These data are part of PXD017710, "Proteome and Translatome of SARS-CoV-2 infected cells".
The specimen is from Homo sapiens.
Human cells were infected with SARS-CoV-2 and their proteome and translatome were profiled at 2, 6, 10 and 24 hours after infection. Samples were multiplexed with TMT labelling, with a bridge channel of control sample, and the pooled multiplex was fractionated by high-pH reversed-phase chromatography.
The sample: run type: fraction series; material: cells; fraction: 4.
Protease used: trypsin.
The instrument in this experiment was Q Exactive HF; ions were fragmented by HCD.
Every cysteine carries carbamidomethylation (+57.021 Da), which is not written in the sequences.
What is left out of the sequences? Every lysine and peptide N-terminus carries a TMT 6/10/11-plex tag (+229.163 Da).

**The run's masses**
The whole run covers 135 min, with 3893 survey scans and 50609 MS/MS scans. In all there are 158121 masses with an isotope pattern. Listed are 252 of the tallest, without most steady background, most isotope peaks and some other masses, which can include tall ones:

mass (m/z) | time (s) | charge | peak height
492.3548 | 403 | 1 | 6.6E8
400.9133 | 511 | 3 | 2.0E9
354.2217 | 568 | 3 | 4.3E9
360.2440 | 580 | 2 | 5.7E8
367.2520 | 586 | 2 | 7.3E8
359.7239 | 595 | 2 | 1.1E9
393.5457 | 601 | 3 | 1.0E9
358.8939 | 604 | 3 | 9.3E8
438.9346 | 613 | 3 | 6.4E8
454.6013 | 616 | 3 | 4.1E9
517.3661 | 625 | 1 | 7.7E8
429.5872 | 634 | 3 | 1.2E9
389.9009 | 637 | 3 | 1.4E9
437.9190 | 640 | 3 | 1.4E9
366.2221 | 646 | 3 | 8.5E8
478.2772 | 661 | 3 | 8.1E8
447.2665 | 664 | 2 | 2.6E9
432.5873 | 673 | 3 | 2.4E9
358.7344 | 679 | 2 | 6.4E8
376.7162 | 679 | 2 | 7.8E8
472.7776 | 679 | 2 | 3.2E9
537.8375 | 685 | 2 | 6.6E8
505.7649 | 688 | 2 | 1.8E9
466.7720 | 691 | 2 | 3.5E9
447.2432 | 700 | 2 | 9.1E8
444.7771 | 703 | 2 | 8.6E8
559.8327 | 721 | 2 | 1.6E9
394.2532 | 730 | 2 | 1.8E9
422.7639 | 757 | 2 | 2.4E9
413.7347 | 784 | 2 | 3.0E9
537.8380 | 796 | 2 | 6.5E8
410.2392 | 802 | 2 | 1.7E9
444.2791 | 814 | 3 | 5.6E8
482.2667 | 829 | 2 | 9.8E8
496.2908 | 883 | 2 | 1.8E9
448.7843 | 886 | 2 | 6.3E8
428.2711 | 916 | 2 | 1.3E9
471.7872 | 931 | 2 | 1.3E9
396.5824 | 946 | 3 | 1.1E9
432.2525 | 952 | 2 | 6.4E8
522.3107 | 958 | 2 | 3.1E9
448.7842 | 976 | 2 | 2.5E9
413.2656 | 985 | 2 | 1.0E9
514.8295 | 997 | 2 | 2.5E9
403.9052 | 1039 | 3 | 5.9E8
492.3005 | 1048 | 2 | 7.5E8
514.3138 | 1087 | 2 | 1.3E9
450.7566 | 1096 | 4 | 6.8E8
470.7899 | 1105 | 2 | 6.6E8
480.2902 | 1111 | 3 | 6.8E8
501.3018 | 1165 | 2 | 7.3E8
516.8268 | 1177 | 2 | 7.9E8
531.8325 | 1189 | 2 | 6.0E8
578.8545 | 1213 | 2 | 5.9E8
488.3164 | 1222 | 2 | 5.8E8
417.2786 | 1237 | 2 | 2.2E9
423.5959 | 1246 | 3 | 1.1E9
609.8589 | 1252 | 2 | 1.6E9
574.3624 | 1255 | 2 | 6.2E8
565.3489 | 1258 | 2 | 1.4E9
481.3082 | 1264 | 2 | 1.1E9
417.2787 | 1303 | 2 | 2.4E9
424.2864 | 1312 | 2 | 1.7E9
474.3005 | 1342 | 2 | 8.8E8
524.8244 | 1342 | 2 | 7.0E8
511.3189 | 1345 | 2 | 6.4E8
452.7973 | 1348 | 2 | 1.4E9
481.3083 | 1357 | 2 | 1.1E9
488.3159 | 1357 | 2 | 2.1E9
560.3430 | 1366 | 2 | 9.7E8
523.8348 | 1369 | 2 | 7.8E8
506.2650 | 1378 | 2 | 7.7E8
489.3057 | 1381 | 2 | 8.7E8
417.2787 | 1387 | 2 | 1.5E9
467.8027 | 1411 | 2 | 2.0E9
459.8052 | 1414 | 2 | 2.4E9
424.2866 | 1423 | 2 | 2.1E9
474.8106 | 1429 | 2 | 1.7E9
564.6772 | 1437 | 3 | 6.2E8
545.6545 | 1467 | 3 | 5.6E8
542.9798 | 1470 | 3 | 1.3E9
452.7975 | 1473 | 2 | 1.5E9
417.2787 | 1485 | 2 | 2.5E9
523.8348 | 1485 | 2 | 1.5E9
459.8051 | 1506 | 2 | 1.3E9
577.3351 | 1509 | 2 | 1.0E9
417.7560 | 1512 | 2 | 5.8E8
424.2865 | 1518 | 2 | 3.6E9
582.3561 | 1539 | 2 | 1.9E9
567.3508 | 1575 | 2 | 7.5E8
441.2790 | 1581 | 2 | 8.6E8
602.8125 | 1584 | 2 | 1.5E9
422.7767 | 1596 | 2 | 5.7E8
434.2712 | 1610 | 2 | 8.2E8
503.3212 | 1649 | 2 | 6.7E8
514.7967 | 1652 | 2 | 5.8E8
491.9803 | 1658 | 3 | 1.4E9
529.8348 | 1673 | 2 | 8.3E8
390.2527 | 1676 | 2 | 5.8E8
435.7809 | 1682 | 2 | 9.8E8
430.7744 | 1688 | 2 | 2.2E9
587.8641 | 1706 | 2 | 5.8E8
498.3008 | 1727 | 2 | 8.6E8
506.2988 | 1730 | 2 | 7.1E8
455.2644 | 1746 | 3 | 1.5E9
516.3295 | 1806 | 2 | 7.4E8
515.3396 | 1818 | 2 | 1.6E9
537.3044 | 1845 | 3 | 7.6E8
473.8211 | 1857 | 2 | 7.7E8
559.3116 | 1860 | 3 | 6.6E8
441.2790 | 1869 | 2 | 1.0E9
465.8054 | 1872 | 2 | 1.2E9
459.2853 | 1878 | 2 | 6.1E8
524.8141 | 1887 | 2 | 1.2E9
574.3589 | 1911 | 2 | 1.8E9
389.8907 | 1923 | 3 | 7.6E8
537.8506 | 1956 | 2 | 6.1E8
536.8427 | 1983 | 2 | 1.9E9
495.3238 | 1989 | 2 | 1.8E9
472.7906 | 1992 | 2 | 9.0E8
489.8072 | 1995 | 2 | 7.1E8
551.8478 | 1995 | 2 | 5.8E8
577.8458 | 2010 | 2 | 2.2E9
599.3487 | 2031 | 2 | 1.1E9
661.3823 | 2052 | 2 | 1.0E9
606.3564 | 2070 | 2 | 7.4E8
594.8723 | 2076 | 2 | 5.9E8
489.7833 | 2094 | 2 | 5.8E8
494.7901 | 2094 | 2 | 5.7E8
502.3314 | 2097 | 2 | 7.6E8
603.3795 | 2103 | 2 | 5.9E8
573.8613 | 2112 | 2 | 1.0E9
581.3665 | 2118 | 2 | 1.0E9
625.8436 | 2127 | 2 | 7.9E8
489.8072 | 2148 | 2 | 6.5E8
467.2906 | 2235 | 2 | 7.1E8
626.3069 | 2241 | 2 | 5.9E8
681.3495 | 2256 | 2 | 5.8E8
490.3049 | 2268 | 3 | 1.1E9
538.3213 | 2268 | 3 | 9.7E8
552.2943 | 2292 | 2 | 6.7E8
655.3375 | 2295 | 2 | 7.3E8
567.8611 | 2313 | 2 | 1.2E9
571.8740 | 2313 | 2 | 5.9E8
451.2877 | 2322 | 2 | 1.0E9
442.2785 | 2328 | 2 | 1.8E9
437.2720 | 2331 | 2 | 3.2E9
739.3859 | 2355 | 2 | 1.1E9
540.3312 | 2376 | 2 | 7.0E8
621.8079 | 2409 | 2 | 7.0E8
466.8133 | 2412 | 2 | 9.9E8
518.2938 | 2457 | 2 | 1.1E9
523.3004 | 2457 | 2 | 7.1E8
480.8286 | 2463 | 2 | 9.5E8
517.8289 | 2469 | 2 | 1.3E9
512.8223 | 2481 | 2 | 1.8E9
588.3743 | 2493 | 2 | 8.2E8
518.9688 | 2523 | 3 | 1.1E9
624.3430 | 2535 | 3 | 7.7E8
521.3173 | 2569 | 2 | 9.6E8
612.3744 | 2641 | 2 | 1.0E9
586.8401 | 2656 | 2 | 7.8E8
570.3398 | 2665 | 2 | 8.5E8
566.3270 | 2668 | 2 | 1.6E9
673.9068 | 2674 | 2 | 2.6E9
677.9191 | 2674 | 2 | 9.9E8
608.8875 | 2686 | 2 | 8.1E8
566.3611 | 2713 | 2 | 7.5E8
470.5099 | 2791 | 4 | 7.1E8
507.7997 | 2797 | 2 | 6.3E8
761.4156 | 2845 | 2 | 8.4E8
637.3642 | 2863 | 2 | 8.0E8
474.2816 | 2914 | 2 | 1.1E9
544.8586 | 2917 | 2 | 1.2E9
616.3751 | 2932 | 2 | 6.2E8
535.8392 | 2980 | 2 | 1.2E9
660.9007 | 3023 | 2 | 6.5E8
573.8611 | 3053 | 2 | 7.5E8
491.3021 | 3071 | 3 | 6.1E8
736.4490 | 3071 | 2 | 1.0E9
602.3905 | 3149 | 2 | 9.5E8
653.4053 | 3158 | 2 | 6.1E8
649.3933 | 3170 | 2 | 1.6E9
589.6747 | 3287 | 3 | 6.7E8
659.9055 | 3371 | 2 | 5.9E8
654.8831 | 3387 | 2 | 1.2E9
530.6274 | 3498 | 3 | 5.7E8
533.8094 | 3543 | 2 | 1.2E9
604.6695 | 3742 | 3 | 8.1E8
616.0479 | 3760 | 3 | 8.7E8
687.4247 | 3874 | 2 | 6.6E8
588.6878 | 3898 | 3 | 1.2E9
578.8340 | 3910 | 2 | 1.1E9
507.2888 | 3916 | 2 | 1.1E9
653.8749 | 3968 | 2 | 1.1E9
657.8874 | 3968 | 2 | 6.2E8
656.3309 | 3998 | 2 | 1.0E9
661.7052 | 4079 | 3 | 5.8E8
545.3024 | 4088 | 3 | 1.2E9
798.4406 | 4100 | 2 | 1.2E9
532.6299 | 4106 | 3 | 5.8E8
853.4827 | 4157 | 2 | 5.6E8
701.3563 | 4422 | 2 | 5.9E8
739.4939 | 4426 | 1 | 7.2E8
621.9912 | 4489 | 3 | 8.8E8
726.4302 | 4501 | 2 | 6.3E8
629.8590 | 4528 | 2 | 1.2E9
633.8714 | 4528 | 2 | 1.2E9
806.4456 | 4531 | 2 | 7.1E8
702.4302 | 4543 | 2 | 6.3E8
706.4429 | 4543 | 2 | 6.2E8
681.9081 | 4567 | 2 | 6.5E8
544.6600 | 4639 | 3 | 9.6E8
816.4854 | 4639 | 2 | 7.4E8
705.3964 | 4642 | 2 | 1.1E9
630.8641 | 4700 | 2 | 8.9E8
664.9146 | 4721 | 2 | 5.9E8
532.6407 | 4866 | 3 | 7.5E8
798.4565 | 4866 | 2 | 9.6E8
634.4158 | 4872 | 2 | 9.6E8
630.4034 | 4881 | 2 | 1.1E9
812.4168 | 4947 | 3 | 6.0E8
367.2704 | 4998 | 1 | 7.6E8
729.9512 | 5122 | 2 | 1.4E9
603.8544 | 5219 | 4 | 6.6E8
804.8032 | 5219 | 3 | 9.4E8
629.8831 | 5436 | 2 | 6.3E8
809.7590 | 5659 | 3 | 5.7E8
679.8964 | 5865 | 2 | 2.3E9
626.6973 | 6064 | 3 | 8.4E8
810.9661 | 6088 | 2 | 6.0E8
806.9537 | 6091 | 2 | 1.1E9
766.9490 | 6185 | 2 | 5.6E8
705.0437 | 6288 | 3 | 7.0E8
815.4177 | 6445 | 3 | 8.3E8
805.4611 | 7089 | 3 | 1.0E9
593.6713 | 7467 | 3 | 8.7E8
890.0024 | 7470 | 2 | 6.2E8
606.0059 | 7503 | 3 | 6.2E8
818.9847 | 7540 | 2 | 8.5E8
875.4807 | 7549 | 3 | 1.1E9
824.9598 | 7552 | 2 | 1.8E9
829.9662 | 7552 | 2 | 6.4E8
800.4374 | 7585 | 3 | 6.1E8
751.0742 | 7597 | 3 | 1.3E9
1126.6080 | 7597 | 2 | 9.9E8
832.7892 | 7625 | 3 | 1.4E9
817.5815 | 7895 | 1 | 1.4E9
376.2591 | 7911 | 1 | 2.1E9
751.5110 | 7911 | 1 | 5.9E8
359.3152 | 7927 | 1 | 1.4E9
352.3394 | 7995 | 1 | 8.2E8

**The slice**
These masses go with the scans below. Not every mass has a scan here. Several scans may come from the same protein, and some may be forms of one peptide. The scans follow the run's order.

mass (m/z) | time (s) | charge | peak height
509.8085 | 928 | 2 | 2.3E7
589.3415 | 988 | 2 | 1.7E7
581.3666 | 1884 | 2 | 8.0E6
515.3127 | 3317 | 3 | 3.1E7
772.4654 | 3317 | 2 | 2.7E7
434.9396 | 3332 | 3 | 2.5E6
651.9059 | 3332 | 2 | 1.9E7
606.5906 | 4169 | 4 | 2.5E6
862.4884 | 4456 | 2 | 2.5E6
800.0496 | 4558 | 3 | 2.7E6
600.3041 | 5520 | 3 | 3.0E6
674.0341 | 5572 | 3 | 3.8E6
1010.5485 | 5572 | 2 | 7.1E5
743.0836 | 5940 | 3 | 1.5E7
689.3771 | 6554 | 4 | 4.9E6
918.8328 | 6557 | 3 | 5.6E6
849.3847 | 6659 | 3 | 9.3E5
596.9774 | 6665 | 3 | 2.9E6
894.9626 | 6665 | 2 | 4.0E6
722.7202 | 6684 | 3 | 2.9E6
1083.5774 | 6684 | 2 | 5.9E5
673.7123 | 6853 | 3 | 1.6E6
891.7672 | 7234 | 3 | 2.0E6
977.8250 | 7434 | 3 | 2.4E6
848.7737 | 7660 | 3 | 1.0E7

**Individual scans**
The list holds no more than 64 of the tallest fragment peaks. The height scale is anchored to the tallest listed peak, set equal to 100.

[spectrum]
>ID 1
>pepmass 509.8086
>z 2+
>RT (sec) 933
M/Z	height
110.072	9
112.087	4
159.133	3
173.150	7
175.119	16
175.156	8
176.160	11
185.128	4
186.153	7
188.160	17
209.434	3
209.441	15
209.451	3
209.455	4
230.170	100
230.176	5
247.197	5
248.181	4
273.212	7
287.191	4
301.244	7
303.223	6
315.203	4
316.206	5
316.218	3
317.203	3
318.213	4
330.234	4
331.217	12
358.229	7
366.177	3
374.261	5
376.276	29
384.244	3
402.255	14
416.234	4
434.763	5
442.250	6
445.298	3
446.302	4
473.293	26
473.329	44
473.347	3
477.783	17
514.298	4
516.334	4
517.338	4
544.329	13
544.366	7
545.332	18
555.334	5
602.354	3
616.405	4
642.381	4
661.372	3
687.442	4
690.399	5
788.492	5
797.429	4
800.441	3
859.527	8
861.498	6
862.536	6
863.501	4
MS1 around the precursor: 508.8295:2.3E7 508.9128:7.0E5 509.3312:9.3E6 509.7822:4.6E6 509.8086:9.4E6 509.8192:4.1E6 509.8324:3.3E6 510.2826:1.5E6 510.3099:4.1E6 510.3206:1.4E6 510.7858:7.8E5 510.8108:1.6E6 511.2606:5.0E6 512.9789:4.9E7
Putative IDs: no reliable match

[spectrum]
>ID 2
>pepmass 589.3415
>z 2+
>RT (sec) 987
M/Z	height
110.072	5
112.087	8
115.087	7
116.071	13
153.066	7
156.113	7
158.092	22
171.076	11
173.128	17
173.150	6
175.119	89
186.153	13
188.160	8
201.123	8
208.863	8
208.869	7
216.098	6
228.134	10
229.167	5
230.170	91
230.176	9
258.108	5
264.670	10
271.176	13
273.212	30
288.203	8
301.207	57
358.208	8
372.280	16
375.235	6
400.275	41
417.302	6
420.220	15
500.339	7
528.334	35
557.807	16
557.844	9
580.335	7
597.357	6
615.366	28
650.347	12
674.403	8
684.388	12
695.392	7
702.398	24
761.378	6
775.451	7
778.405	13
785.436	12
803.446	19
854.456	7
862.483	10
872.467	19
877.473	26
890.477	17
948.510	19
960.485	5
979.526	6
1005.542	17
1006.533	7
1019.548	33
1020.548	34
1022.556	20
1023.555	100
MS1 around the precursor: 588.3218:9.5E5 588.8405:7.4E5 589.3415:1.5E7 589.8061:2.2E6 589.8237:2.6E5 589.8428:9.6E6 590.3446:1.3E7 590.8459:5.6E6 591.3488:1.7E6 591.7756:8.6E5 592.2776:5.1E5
Putative IDs: {"AVQSSTSIR": "confident"}
Protein: Cullin-4A (CUL4A, Q13619)
Matched peaks:
175.12 → y1
288.20 → y2
375.24 → y3
650.35 → y6
778.41 → y7
877.47 → y8
301.21 → b1
400.28 → b2
528.33 → b3
615.37 → b4
702.40 → b5
803.45 → b6
890.48 → b7
158.09 → y1-NH3
271.18 → y2-NH3
358.21 → y3-NH3
761.38 → y7-NH3
597.36 → b4-H2O
684.39 → b5-H2O
785.44 → b6-H2O
872.47 → b7-H2O
273.21 → a1
372.28 → a2
500.34 → a3
674.40 → a5
775.45 → a6
862.48 → a7
580.34 → precursor-H2O(2+)
173.13 → int(SI-CO)
201.12 → int(SI)
216.10 → int(QS)
228.13 → int(VQ)
112.09 → imm(R-NH3)
230.17 → tag ion

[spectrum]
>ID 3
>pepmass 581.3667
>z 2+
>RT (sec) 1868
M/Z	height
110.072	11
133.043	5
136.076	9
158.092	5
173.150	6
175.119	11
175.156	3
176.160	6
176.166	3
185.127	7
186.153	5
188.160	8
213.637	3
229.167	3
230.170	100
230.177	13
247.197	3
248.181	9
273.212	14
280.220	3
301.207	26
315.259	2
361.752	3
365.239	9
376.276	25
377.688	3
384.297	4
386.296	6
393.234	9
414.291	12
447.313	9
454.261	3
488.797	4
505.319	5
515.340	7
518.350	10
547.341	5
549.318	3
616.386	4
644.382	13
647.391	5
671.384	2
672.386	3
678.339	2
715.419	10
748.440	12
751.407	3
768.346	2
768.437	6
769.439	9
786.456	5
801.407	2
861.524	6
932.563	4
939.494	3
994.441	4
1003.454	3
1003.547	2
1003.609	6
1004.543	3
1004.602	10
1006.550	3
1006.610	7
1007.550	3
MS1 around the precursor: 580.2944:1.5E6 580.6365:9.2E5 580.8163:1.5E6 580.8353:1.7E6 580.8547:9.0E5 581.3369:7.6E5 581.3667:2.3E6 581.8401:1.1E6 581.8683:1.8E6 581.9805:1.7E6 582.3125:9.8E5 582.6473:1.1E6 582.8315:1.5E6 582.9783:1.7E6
Putative IDs: {"AITEAAK": "confident"}
Protein: PWWP domain-containing protein 2A (PWWP2A, Q96N64)
Matched peaks:
376.28 → y1
447.31 → y2
518.35 → y3
647.39 → y4
748.44 → y5
861.52 → y6
301.21 → b1
414.29 → b2
515.34 → b3
644.38 → b4
715.42 → b5
786.46 → b6
273.21 → a1
386.30 → a2
616.39 → a4
230.17 → tag ion

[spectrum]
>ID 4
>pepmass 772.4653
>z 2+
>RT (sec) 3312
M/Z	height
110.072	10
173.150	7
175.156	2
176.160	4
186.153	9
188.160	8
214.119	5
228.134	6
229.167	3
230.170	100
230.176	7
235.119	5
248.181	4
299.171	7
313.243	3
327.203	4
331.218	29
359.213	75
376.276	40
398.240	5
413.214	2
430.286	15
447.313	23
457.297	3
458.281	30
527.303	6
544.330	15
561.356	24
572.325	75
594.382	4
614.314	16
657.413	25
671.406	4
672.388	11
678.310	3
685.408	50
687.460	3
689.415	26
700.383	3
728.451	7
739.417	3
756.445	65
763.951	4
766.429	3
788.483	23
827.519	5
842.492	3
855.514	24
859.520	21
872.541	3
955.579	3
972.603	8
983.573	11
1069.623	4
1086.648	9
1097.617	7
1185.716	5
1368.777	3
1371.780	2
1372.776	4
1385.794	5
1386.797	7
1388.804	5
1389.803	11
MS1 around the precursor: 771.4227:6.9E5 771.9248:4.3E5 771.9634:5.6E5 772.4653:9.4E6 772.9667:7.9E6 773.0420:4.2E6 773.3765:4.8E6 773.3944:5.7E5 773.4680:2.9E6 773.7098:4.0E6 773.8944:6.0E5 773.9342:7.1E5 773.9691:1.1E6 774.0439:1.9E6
Putative IDs: {"EVNLAVQNAK": "confident"}
Protein: 4-trimethylaminobutyraldehyde dehydrogenase (ALDH9A1, P49189)
Matched peaks:
376.28 → y1
447.31 → y2
561.36 → y3
689.42 → y4
788.48 → y5
859.52 → y6
972.60 → y7
1086.65 → y8
1185.72 → y9
359.21 → b1
458.28 → b2
572.33 → b3
685.41 → b4
756.45 → b5
855.51 → b6
983.57 → b7
1097.62 → b8
671.41 → y4-H2O
672.39 → y4-NH3
842.49 → y6-NH3
955.58 → y7-NH3
1069.62 → y8-NH3
739.42 → b5-NH3
331.22 → a1
430.29 → a2
544.33 → a3
657.41 → a4
728.45 → a5
827.52 → a6
763.95 → precursor-NH3(2+)
214.12 → int(VN)
228.13 → int(NL)
299.17 → int(NLA)
327.20 → int(VNL)
398.24 → int(VNLA)
413.21 → int(AVQN)
230.17 → tag ion

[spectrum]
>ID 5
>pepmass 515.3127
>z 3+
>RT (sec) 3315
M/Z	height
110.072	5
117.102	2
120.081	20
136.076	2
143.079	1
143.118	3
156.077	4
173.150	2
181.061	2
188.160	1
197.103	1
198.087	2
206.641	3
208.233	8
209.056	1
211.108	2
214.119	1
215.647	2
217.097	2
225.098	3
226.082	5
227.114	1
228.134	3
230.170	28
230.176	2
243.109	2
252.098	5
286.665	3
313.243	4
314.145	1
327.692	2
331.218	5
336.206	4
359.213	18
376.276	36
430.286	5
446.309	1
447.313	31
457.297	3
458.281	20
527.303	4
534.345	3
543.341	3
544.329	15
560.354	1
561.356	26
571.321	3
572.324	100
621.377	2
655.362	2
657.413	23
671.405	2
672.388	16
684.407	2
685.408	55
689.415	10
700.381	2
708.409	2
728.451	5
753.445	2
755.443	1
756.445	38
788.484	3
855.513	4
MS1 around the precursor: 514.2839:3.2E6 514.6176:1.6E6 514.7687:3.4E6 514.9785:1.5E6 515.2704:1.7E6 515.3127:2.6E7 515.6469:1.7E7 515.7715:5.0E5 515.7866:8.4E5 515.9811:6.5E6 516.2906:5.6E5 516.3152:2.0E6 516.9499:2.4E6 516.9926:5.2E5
The same neutral mass as scan 4, at another charge and at about the same time. Recurring here: scan 4's b4, b5, b6, y1, y2, y3, y4 and y5.
Putative IDs: {"EVNLAVQNAK": "confident"}
Protein: 4-trimethylaminobutyraldehyde dehydrogenase (ALDH9A1, P49189)
Matched peaks:
376.28 → y1
447.31 → y2
561.36 → y3
689.42 → y4
788.48 → y5
359.21 → b1
458.28 → b2
572.32 → b3
685.41 → b4
756.45 → b5
855.51 → b6
215.65 → y2-NH3(2+)
671.41 → y4-H2O
672.39 → y4-NH3
331.22 → a1
430.29 → a2
544.33 → a3
657.41 → a4
728.45 → a5
214.12 → int(VN)
228.13 → int(NL)
243.11 → int(QN)
314.15 → int(QNA)
230.17 → tag ion

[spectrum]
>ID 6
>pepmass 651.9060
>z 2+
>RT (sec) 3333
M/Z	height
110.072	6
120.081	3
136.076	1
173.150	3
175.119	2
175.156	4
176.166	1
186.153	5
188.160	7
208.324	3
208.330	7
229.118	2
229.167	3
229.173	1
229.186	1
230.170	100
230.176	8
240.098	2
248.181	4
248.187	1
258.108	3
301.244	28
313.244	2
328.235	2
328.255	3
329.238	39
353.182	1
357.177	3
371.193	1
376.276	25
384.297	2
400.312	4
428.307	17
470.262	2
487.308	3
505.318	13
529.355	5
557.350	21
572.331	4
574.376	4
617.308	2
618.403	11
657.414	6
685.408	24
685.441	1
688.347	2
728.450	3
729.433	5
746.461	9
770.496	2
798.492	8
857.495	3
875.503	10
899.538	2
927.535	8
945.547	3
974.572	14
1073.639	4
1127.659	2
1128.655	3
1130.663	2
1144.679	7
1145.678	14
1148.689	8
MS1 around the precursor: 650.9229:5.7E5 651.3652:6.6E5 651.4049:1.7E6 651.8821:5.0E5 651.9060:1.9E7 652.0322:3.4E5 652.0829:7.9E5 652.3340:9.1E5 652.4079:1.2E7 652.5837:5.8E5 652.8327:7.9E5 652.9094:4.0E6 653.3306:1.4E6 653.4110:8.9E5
Putative IDs: {"VVEQLEK": "confident"}
Protein: Dipeptidyl peptidase 3 (DPP3, Q9NY33)
Matched peaks:
376.28 → y1
505.32 → y2
618.40 → y3
746.46 → y4
875.50 → y5
974.57 → y6
329.24 → b1
428.31 → b2
557.35 → b3
685.41 → b4
798.49 → b5
927.54 → b6
487.31 → y2-H2O
728.45 → y4-H2O
729.43 → y4-NH3
857.50 → y5-H2O
301.24 → a1
400.31 → a2
529.36 → a3
657.41 → a4
770.50 → a5
899.54 → a6
229.12 → int(VE)
240.10 → int(EQ-H2O)
258.11 → int(EQ)
353.18 → int(EQL-H2O)
357.18 → int(VEQ)
371.19 → int(EQL)
470.26 → int(VEQL)
230.17 → tag ion

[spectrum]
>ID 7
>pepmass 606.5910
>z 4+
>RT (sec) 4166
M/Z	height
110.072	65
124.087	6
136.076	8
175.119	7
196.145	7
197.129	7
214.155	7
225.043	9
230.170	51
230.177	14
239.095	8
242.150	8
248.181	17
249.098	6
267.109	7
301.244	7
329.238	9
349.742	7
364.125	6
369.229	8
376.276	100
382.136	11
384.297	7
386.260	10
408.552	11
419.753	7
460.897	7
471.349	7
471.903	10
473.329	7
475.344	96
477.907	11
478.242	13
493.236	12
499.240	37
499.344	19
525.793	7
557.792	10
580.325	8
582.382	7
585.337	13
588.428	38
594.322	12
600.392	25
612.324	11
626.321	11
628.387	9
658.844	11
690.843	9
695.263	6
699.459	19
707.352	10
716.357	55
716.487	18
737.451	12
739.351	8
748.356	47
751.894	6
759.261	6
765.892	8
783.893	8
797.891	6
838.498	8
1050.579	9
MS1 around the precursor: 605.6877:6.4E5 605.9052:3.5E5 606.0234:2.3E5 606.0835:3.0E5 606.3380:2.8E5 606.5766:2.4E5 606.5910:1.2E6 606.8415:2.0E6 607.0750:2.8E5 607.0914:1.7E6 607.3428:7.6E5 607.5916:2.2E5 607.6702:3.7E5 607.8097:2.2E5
Putative IDs: {"VGLTHTM[Oxidation]EHEDVIQIVK": "confident"}
Protein: Developmentally-regulated GTP-binding protein 2 (DRG2, P55039)
Matched peaks:
376.28 → y1
475.34 → y2
588.43 → y3
716.49 → y4
329.24 → b1
386.26 → b2
499.34 → b3
600.39 → b4
737.45 → b5
369.23 → b5(2+)
838.50 → b6
419.75 → b6(2+)
557.79 → b8(2+)
626.32 → b9(2+)
690.84 → b10(2+)
460.90 → b10(3+)
748.36 → b11(2+)
499.24 → b11(3+)
797.89 → b12(2+)
699.46 → y4-NH3
582.38 → b4-H2O
1050.58 → b8-CH4SO
739.35 → b11-H2O(2+)
301.24 → a1
471.35 → a3
214.16 → int(IQ-CO)
242.15 → int(IQ)
249.10 → int(EH-H2O)
267.11 → int(EH)
364.13 → int(HED-H2O)
382.14 → int(HED)
110.07 → imm(H)
230.17 → tag ion

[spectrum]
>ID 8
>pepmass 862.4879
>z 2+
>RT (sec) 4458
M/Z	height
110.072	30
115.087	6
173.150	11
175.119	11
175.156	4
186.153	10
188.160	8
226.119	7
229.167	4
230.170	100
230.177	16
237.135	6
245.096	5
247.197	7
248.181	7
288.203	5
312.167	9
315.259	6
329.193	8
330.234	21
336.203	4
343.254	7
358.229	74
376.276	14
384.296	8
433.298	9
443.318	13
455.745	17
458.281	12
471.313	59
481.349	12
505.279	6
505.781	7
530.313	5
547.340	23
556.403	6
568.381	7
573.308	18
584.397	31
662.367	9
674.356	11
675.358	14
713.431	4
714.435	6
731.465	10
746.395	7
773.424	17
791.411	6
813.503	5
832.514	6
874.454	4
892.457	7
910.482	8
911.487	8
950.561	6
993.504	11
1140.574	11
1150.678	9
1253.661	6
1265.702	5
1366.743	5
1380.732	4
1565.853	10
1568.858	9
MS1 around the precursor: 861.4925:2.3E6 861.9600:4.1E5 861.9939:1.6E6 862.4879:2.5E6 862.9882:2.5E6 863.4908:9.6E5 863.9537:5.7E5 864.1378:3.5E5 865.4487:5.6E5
Putative IDs: {"QLIFTTEDNGK": "confident"}
Protein: Translin-associated protein X (TSNAX, Q99598)
Matched peaks:
376.28 → y1
433.30 → y2
547.34 → y3
662.37 → y4
791.41 → y5
892.46 → y6
993.50 → y7
1140.57 → y8
1253.66 → y9
1366.74 → y10
358.23 → b1
471.31 → b2
584.40 → b3
731.47 → b4
832.51 → b5
530.31 → y3-NH3
874.45 → y6-H2O
675.36 → y10-NH3(2+)
714.44 → b4-NH3
330.23 → a1
443.32 → a2
556.40 → a3
230.17 → tag ion
Looks chimeric with: LDDTVHVVIATPGR [z=2] - y1 175.12, y3 329.19, b2 458.28, b3 573.31, b4 674.36, y7 713.43, b5 773.42, b6 910.48

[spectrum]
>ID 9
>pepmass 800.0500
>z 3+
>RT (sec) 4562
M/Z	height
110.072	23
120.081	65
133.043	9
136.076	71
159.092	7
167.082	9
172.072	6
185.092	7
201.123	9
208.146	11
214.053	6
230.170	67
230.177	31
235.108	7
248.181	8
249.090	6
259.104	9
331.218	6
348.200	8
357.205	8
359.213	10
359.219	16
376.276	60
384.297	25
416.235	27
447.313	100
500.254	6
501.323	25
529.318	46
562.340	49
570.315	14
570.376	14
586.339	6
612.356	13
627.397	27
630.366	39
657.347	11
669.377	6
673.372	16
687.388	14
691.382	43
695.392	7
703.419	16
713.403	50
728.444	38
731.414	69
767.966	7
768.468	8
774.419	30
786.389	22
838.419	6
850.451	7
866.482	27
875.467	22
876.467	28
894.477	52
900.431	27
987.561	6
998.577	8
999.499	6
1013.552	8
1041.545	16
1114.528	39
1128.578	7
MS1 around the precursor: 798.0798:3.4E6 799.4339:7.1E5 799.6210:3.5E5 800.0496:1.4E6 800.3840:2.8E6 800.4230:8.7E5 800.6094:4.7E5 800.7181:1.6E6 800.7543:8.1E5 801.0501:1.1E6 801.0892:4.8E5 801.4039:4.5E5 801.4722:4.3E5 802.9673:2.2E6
Putative IDs: {"EGITTYFSGNCTM[Oxidation]EDAK": "confident"}
Protein: Dipeptidyl peptidase 3 (DPP3, Q9NY33)
Matched peaks:
376.28 → y1
447.31 → y2
562.34 → y3
691.38 → y4
838.42 → y5
359.21 → b1
416.24 → b2
529.32 → b3
630.37 → b4
731.41 → b5
894.48 → b6
1041.55 → b7
1128.58 → b8
673.37 → y4-H2O
774.42 → y5-CH4SO
875.47 → y6-CH4SO
612.36 → b4-H2O
713.40 → b5-H2O
876.47 → b6-H2O
331.22 → a1
501.32 → a3
703.42 → a5
866.48 → a6
1013.55 → a7
172.07 → int(GN)
235.11 → int(FS)
249.09 → int(TM[Oxidation])
259.10 → int(SGN)
120.08 → imm(F)
133.04 → imm(C(cam))
136.08 → imm(Y)
230.17 → tag ion

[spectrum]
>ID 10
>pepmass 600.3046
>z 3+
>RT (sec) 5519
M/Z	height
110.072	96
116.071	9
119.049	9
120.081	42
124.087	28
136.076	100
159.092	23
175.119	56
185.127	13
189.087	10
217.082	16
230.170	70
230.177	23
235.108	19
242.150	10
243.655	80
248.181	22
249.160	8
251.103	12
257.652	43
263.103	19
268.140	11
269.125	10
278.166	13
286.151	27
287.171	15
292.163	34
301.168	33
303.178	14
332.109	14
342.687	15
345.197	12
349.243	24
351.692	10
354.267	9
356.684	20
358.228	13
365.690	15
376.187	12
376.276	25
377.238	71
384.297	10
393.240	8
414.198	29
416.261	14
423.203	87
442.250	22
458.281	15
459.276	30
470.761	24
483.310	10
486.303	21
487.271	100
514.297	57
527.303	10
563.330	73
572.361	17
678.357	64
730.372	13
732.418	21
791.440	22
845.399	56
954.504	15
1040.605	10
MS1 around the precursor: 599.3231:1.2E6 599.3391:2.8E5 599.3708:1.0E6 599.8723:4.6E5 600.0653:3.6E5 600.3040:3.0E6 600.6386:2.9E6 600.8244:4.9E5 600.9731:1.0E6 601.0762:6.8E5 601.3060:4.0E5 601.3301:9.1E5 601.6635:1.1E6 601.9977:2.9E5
Putative IDs: {"FHSEDYIDFLQR": "confident"}
Protein: Histone deacetylase 3 (HDAC3, O15379)
Matched peaks:
175.12 → y1
303.18 → y2
416.26 → y3
563.33 → y4
678.36 → y5
791.44 → y6
954.50 → y7
377.24 → b1
514.30 → b2
257.65 → b2(2+)
301.17 → b3(2+)
730.37 → b4
365.69 → b4(2+)
845.40 → b5
423.20 → b5(2+)
286.15 → y2-NH3
292.16 → b3-H2O(2+)
356.68 → b4-H2O(2+)
414.20 → b5-H2O(2+)
349.24 → a1
486.30 → a2
189.09 → int(SE-CO)
217.08 → int(SE)
235.11 → int(DF-CO)
242.15 → int(LQ)
263.10 → int(DF)
332.11 → int(SED)
376.19 → int(IDF)
110.07 → imm(H)
120.08 → imm(F)
136.08 → imm(Y)
230.17 → tag ion

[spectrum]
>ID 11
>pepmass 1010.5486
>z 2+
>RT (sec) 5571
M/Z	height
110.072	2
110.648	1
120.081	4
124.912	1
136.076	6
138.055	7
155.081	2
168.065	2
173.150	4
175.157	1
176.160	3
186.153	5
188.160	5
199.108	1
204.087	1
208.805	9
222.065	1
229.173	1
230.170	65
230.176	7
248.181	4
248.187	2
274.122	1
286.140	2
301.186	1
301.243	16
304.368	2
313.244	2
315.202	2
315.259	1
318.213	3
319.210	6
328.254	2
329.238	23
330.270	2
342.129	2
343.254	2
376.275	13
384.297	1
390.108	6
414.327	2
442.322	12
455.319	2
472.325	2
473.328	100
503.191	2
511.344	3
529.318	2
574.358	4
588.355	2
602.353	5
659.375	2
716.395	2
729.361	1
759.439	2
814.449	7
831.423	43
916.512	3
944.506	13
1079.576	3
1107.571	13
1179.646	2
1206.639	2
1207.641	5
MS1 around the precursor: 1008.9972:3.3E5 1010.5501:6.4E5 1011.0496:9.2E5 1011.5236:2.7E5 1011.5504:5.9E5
Putative IDs: {"VLCGGDIYVPEDPK": "confident"}
Protein: 4-trimethylaminobutyraldehyde dehydrogenase (ALDH9A1, P49189)
Matched peaks:
376.28 → y1
473.33 → y2
588.36 → y3
814.45 → y5
329.24 → b1
442.32 → b2
602.35 → b3
659.38 → b4
716.40 → b5
831.42 → b6
944.51 → b7
1107.57 → b8
1206.64 → b9
455.32 → y2-H2O
301.24 → a1
414.33 → a2
574.36 → a3
916.51 → a7
1079.58 → a8
274.12 → int(LC)
286.14 → int(GDI)
342.13 → int(PED)
390.11 → int(CGGD)
136.08 → imm(Y)
230.17 → tag ion

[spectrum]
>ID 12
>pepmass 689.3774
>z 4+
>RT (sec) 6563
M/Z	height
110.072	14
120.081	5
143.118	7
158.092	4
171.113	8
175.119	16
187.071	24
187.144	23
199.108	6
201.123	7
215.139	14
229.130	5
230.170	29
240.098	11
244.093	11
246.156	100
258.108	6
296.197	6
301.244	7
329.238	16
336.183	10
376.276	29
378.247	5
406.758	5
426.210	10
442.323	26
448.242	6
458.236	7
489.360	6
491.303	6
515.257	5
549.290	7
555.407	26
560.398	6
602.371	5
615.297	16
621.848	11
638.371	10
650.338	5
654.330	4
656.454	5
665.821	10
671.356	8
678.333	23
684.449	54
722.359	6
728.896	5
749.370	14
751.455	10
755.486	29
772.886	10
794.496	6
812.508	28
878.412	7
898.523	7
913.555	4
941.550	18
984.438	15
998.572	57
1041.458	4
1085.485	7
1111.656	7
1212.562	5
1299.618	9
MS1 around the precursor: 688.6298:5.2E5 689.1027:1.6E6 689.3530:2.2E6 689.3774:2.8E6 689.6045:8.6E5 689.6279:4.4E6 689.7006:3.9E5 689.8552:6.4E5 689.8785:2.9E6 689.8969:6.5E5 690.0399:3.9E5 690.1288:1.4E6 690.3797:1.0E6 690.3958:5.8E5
Putative IDs: {"VLLEAGEGLVTITPTTGSDGRPDAR": "confident"}
Protein: Dipeptidyl peptidase 3 (DPP3, Q9NY33)
Matched peaks:
175.12 → y1
246.16 → y2
458.24 → y4
671.36 → y6
336.18 → y6(2+)
615.30 → y12(2+)
665.82 → y13(2+)
722.36 → y14(2+)
772.89 → y15(2+)
329.24 → b1
442.32 → b2
555.41 → b3
684.45 → b4
755.49 → b5
812.51 → b6
941.55 → b7
998.57 → b8
1111.66 → b9
158.09 → y1-NH3
229.13 → y2-NH3
654.33 → y6-NH3
1212.56 → y12-NH3
794.50 → b6-H2O
301.24 → a1
656.45 → a4
913.56 → a7
143.12 → int(GL-CO)
171.11 → int(GL)
187.07 → int(GE)
187.14 → int(TI-CO)
199.11 → int(TP)
201.12 → int(VT)
215.14 → int(TI)
240.10 → int(EAG-H2O)
244.09 → int(GEG)
258.11 → int(EAG)
426.21 → int(DGRP)
230.17 → tag ion

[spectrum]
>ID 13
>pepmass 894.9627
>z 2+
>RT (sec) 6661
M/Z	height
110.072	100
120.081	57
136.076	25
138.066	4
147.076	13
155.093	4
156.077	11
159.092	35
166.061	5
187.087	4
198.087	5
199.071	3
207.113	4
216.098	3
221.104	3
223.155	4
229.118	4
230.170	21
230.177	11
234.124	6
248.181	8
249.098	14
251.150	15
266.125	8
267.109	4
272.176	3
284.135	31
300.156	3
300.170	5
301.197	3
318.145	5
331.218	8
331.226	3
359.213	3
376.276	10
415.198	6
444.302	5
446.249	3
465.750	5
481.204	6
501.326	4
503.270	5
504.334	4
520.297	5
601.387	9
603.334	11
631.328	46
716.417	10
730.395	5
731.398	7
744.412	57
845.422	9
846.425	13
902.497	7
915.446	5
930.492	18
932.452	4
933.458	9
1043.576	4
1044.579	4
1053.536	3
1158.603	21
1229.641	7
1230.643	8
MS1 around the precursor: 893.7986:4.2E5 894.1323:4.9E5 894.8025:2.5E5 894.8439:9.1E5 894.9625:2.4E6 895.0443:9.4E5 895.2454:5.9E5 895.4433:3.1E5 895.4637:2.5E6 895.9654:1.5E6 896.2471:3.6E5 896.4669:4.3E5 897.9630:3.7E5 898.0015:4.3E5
Putative IDs: {"ESGQLWLDAYLHQ": "confident"}
Protein: Acyl-CoA (8-3)-desaturase (FADS1, O60427)
Matched peaks:
147.08 → y1
284.14 → y2
359.21 → b1
446.25 → b2
503.27 → b3
631.33 → b4
744.41 → b5
930.49 → b6
1043.58 → b7
1158.60 → b8
1229.64 → b9
266.13 → y2-H2O
267.11 → y2-NH3
331.22 → a1
603.33 → a4
716.42 → a5
902.50 → a6
223.16 → int(LH-CO)
229.12 → int(LD)
251.15 → int(LH)
272.18 → int(LW-CO)
300.16 → int(LDA)
300.17 → int(LW)
415.20 → int(WLD)
110.07 → imm(H)
136.08 → imm(Y)
159.09 → imm(W)
230.17 → tag ion
1044.58 → b7 iso1
1230.64 → b9 iso1

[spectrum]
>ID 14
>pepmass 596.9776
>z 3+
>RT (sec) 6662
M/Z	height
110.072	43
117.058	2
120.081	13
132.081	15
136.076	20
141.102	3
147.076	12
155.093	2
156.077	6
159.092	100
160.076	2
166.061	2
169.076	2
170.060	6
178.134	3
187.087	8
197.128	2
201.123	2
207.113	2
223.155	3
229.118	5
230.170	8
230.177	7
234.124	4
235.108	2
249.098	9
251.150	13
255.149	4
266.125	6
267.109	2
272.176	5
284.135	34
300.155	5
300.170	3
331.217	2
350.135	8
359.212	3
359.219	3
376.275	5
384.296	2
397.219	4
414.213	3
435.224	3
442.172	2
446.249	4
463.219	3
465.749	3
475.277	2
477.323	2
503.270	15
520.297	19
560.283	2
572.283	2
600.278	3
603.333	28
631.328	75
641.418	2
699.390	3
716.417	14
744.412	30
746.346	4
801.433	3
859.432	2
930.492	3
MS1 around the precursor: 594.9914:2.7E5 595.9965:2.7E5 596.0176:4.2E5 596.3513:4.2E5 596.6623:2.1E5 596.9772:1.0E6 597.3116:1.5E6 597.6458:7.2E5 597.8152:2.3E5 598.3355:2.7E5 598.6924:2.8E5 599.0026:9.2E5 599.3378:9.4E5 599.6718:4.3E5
The same neutral mass as scan 13, at another charge and at about the same time. Shared peaks include scan 13's b1, b2, b3, b4, b5, b6, y1 and y2.
Putative IDs: {"ESGQLWLDAYLHQ": "confident"}
Protein: Acyl-CoA (8-3)-desaturase (FADS1, O60427)
Matched peaks:
147.08 → y1
284.14 → y2
397.22 → y3
560.28 → y4
746.35 → y6
859.43 → y7
359.21 → b1
446.25 → b2
503.27 → b3
631.33 → b4
744.41 → b5
930.49 → b6
266.13 → y2-H2O
267.11 → y2-NH3
331.22 → a1
475.28 → a3
603.33 → a4
716.42 → a5
201.12 → int(LD-CO)
207.11 → int(AY-CO)
223.16 → int(LH-CO)
229.12 → int(LD)
235.11 → int(AY)
251.15 → int(LH)
272.18 → int(LW-CO)
300.16 → int(LDA)
300.17 → int(LW)
350.14 → int(DAY)
414.21 → int(YLH)
463.22 → int(LDAY)
110.07 → imm(H)
136.08 → imm(Y)
159.09 → imm(W)
230.17 → tag ion

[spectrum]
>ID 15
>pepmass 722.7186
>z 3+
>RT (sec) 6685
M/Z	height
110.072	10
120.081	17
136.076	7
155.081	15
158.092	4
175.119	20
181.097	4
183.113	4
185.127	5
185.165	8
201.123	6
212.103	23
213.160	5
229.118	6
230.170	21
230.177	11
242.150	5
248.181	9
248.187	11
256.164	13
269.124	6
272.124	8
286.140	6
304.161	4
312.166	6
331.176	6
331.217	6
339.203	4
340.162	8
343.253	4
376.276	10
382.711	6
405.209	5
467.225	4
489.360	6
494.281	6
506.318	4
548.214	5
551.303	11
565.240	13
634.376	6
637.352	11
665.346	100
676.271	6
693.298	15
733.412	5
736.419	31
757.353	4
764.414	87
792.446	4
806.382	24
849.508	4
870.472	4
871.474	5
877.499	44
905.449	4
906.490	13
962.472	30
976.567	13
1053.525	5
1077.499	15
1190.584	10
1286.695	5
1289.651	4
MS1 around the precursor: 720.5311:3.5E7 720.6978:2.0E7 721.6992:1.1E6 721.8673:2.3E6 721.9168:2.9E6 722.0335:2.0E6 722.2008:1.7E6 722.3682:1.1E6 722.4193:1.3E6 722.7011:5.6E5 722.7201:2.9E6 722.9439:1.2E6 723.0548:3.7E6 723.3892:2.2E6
Putative IDs: {"TYGNVLVLDGVIQCTER": "confident"}
Protein: Spermidine synthase (SRM, P19623)
Matched peaks:
175.12 → y1
304.16 → y2
405.21 → y3
565.24 → y4
693.30 → y5
806.38 → y6
905.45 → y7
962.47 → y8
1077.50 → y9
1190.58 → y10
1289.65 → y11
331.22 → b1
494.28 → b2
551.30 → b3
665.35 → b4
764.41 → b5
877.50 → b6
976.57 → b7
158.09 → y1-NH3
548.21 → y4-NH3
676.27 → y5-NH3
637.35 → a4
736.42 → a5
849.51 → a6
185.17 → int(VL-CO)
201.12 → int(LD-CO)
213.16 → int(VL)
229.12 → int(LD)
242.15 → int(IQ)
272.12 → int(DGV)
286.14 → int(LDG)
136.08 → imm(Y)
230.17 → tag ion

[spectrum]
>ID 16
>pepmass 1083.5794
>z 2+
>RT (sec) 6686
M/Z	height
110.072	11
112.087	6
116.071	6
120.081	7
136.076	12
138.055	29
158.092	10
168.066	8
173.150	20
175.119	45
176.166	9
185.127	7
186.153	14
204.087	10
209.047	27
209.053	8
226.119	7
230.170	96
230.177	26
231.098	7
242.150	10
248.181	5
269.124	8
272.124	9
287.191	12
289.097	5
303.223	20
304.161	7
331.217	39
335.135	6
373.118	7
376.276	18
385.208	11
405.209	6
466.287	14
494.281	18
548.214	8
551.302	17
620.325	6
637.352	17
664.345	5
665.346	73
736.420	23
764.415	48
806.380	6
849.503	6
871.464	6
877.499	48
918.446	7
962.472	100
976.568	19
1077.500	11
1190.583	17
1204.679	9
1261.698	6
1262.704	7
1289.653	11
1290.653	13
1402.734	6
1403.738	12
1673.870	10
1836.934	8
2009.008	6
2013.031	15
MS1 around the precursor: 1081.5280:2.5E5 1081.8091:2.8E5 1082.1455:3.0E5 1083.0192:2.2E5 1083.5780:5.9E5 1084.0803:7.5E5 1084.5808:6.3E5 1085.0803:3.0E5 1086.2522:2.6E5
Same neutral mass as scan 15, at another charge and at about the same time. Recurring here: scan 15's y1, y2, y3, y6, y8, y9, y10 and y11.
Putative IDs: {"TYGNVLVLDGVIQCTER": "confident"}
Protein: Spermidine synthase (SRM, P19623)
Matched peaks:
175.12 → y1
304.16 → y2
405.21 → y3
806.38 → y6
962.47 → y8
1077.50 → y9
1190.58 → y10
1289.65 → y11
1402.73 → y12
331.22 → b1
494.28 → b2
551.30 → b3
665.35 → b4
764.42 → b5
877.50 → b6
976.57 → b7
1204.68 → b9
1261.70 → b10
158.09 → y1-NH3
548.21 → y4-NH3
303.22 → a1
466.29 → a2
637.35 → a4
736.42 → a5
849.50 → a6
231.10 → int(TE)
242.15 → int(IQ)
272.12 → int(DGV)
289.10 → int(QC)
335.14 → int(YGN)
385.21 → int(VLDG)
112.09 → imm(R-NH3)
136.08 → imm(Y)
230.17 → tag ion
1262.70 → b10 iso1
1290.65 → y11 iso1

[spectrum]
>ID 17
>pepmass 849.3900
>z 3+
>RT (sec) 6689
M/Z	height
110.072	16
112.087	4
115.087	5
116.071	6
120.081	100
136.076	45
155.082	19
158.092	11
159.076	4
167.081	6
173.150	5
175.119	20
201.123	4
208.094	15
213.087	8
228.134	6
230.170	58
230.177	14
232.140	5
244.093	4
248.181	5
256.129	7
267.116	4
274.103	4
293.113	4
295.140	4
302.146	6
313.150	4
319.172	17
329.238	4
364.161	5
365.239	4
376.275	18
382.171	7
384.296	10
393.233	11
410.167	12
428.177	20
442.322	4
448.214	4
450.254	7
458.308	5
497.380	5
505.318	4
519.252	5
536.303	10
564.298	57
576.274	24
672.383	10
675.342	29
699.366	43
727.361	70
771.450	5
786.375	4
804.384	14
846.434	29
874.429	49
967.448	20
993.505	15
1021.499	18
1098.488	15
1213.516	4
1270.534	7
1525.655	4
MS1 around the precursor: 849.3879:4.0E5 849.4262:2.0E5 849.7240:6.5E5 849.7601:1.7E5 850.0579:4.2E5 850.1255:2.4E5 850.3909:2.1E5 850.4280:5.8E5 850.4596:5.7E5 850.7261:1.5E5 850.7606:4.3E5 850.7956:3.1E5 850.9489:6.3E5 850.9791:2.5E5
Putative IDs: {"YGNYFFPGTGDMYEVGAESGR": "confident"}
Protein: Histone deacetylase 3 (HDAC3, O15379)
Matched peaks:
175.12 → y1
232.14 → y2
319.17 → y3
448.21 → y4
519.25 → y5
576.27 → y6
675.34 → y7
804.38 → y8
967.45 → y9
1098.49 → y10
1213.52 → y11
1270.53 → y12
1525.66 → y15
393.23 → b1
450.25 → b2
564.30 → b3
727.36 → b4
874.43 → b5
1021.50 → b6
158.09 → y1-NH3
302.15 → y3-NH3
786.38 → y8-H2O
365.24 → a1
536.30 → a3
699.37 → a4
846.43 → a5
993.51 → a6
155.08 → int(PG)
159.08 → int(GT)
228.13 → int(VGA)
256.13 → int(PGT)
274.10 → int(TGD)
293.11 → int(YE)
313.15 → int(PGTG)
428.18 → int(PGTGD)
112.09 → imm(R-NH3)
120.08 → imm(F)
136.08 → imm(Y)
230.17 → tag ion

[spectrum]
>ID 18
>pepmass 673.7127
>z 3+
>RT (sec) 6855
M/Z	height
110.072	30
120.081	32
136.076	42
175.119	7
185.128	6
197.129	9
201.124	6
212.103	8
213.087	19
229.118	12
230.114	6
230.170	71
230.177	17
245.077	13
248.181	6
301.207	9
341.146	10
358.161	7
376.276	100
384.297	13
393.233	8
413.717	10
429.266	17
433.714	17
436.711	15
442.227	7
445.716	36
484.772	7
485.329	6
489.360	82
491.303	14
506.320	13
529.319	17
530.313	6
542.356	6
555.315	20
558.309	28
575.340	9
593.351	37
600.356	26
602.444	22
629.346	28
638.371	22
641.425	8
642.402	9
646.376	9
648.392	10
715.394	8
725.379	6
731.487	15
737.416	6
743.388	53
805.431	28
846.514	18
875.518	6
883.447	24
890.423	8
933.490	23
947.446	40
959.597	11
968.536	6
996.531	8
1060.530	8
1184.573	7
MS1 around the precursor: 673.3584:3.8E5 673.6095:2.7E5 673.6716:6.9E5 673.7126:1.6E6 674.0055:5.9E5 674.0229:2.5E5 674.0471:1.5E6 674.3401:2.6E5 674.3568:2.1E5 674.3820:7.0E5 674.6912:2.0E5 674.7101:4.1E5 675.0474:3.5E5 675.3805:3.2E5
Putative IDs: {"AQEANM[Oxidation]GLLDEILK": "confident"}
Protein: Alpha-aminoadipic semialdehyde synthase, mitochondrial (AASS, Q9UDR5)
Matched peaks:
376.28 → y1
489.36 → y2
602.44 → y3
731.49 → y4
846.51 → y5
959.60 → y6
301.21 → b1
429.27 → b2
558.31 → b3
629.35 → b4
743.39 → b5
890.42 → b6
947.45 → b7
1060.53 → b8
725.38 → b5-H2O
883.45 → b7-CH4SO
996.53 → b8-CH4SO
530.31 → a3
715.39 → a5
358.16 → int(LDE)
230.17 → tag ion
Looks chimeric with: VAEAHVPNFIFDEFR [z=3] - y1 175.12, b3 529.32, b4 600.36, b5 737.42, y9 1184.57

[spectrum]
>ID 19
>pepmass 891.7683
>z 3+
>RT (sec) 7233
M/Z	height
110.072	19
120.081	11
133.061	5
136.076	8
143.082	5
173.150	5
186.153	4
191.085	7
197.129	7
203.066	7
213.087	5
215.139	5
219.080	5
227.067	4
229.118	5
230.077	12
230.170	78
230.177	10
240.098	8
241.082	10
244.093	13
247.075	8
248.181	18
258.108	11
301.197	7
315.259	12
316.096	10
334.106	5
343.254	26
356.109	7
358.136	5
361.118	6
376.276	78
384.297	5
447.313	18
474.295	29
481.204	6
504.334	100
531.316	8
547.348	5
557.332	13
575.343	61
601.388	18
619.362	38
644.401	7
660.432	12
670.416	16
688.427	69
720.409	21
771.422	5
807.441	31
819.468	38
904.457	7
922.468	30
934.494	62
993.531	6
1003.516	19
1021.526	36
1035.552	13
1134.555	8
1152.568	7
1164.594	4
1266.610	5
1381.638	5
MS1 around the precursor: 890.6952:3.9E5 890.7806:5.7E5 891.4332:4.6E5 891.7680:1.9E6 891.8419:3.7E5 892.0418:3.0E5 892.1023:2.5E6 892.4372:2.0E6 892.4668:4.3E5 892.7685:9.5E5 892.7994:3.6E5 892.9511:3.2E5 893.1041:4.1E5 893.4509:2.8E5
Putative IDs: {"LMTIMDSMNDQELDSTDGAK": "confident"}
Protein: Signal recognition particle subunit SRP54 (SRP54, P61011)
Matched peaks:
376.28 → y1
447.31 → y2
504.33 → y3
619.36 → y4
720.41 → y5
807.44 → y6
922.47 → y7
1035.55 → y8
1164.59 → y9
343.25 → b1
474.30 → b2
575.34 → b3
688.43 → b4
819.47 → b5
934.49 → b6
1021.53 → b7
1152.57 → b8
1266.61 → b9
1381.64 → b10
904.46 → y7-H2O
557.33 → b3-H2O
670.42 → b4-H2O
1003.52 → b7-H2O
1134.56 → b8-H2O
315.26 → a1
547.35 → a3
660.43 → a4
993.53 → a7
191.09 → int(SM-CO)
197.13 → int(TI-H2O)
203.07 → int(DS)
215.14 → int(TI)
219.08 → int(SM)
229.12 → int(LD)
230.08 → int(ND)
240.10 → int(QE-H2O)
244.09 → int(DQ)
247.08 → int(MD)
258.11 → int(QE)
316.10 → int(MDS-H2O)
334.11 → int(MDS)
358.14 → int(NDQ)
361.12 → int(MND)
230.17 → tag ion

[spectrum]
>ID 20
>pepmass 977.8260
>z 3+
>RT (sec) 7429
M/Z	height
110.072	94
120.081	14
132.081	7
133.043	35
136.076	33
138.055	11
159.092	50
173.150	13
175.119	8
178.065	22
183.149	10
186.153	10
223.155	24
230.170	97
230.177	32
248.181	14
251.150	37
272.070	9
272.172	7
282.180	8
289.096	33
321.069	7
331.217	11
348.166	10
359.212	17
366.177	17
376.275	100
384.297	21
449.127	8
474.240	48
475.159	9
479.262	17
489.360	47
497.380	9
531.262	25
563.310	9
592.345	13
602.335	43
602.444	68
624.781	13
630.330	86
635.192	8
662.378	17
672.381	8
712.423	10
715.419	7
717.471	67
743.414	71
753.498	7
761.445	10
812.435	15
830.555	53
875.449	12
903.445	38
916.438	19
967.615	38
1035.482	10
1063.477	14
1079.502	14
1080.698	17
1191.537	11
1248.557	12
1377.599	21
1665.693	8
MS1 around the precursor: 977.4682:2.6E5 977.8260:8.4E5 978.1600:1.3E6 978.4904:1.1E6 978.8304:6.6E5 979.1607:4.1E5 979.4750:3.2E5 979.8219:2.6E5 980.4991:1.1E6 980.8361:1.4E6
Putative IDs: {"EDGVLCCQGECQWLHLDLIK": "confident"}
Protein: Spermidine synthase (SRM, P19623)
Matched peaks:
376.28 → y1
489.36 → y2
602.44 → y3
717.47 → y4
830.56 → y5
967.62 → y6
1080.70 → y7
359.21 → b1
474.24 → b2
531.26 → b3
630.33 → b4
743.41 → b5
903.45 → b6
1063.48 → b7
1191.54 → b8
1248.56 → b9
1377.60 → b10
1665.69 → b12
331.22 → a1
602.34 → a4
715.42 → a5
875.45 → a6
1035.48 → a7
223.16 → int(LH-CO)
251.15 → int(LH)
289.10 → int(CQ)
321.07 → int(CC)
366.18 → int(HLD)
449.13 → int(CCQ)
475.16 → int(CQGE)
479.26 → int(LHLD)
110.07 → imm(H)
133.04 → imm(C(cam))
159.09 → imm(W)
230.17 → tag ion

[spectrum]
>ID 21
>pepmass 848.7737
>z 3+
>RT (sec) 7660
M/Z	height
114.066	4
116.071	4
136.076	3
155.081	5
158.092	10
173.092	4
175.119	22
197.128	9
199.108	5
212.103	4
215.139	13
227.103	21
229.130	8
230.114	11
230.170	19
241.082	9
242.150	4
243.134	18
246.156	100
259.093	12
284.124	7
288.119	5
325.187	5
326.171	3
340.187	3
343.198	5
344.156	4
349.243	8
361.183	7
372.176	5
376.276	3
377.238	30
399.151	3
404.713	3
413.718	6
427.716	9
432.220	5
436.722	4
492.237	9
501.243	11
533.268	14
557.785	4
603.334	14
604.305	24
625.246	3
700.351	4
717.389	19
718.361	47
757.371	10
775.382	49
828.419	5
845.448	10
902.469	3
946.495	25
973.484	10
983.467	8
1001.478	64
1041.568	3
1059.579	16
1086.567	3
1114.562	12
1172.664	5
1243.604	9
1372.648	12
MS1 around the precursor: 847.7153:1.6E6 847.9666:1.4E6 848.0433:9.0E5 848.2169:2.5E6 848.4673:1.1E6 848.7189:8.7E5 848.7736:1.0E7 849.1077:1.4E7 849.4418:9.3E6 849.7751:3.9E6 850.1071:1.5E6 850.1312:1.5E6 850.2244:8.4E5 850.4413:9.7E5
Putative IDs: {"FPEDGPELEEILTQLATADAR": "confident"}
Protein: Dipeptidyl peptidase 3 (DPP3, Q9NY33)
Matched peaks:
175.12 → y1
246.16 → y2
361.18 → y3
432.22 → y4
533.27 → y5
604.31 → y6
717.39 → y7
845.45 → y8
946.50 → y9
1059.58 → y10
1172.66 → y11
377.24 → b1
603.33 → b3
718.36 → b4
775.38 → b5
1001.48 → b7
1114.56 → b8
1243.60 → b9
1372.65 → b10
158.09 → y1-NH3
229.13 → y2-NH3
344.16 → y3-NH3
828.42 → y8-NH3
1041.57 → y10-H2O
700.35 → b4-H2O
757.37 → b5-H2O
983.47 → b7-H2O
349.24 → a1
973.48 → a7
1086.57 → a8
155.08 → int(GP)
173.09 → int(AT)
197.13 → int(LT-H2O)
199.11 → int(PE-CO)
212.10 → int(TQ-H2O)
215.14 → int(LT)
227.10 → int(PE)
230.11 → int(TQ)
241.08 → int(EE-H2O)
242.15 → int(QL)
243.13 → int(EL)
259.09 → int(EE)
284.12 → int(GPE)
288.12 → int(TAD)
325.19 → int(LTQ-H2O)
340.19 → int(PEL)
343.20 → int(LTQ)
372.18 → int(ELE)
399.15 → int(PEDG)
625.25 → int(PEDGPE)
230.17 → tag ion

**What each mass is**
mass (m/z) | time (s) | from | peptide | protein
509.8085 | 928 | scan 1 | unlabelled | -
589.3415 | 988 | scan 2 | AVQSSTSIR | CUL4A
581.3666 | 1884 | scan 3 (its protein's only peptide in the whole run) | AITEAAK | PWWP2A (rests on one peptide)
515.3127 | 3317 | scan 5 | EVNLAVQNAK | ALDH9A1
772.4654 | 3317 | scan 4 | EVNLAVQNAK | ALDH9A1
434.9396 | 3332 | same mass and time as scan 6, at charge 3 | VVEQLEK | DPP3
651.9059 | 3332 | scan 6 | VVEQLEK | DPP3
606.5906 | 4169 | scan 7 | VGLTHTM[Oxidation]EHEDVIQIVK | DRG2
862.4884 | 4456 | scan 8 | QLIFTTEDNGK | TSNAX
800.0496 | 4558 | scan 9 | EGITTYFSGNCTM[Oxidation]EDAK | DPP3
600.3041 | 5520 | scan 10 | FHSEDYIDFLQR | HDAC3
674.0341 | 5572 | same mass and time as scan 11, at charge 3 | VLCGGDIYVPEDPK | ALDH9A1
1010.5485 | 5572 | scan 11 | VLCGGDIYVPEDPK | ALDH9A1
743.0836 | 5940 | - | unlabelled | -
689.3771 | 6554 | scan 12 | VLLEAGEGLVTITPTTGSDGRPDAR | DPP3
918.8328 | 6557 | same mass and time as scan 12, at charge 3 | VLLEAGEGLVTITPTTGSDGRPDAR | DPP3
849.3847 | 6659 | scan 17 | YGNYFFPGTGDMYEVGAESGR | HDAC3
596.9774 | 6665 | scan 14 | ESGQLWLDAYLHQ | FADS1
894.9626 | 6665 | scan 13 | ESGQLWLDAYLHQ | FADS1
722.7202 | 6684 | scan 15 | TYGNVLVLDGVIQCTER | SRM
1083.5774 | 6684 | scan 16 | TYGNVLVLDGVIQCTER | SRM
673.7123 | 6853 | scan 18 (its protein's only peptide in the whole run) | AQEANM[Oxidation]GLLDEILK | AASS (rests on one peptide)
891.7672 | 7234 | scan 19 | LMTIMDSMNDQELDSTDGAK | SRP54
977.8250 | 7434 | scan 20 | EDGVLCCQGECQWLHLDLIK | SRM
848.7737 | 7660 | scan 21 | FPEDGPELEEILTQLATADAR | DPP3

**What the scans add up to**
- Scans 4, 5 and 11: 2 peptides of 4-trimethylaminobutyraldehyde dehydrogenase (ALDH9A1, P49189). These scans cover residues 50-59 and 353-366 of its 494 residues.
- Scans 6, 9, 12 and 21: 4 peptides of Dipeptidyl peptidase 3 (DPP3, Q9NY33). These scans cover residues 166-182, 258-264, 578-602 and 704-724 of its 737 residues.
- Scans 10 and 17: 2 peptides of Histone deacetylase 3 (HDAC3, O15379). These scans cover residues 61-72 and 195-215 of its 428 residues.
- Scans 15, 16 and 20: 2 peptides of Spermidine synthase (SRM, P19623). These scans cover residues 58-74 and 199-218 of its 302 residues.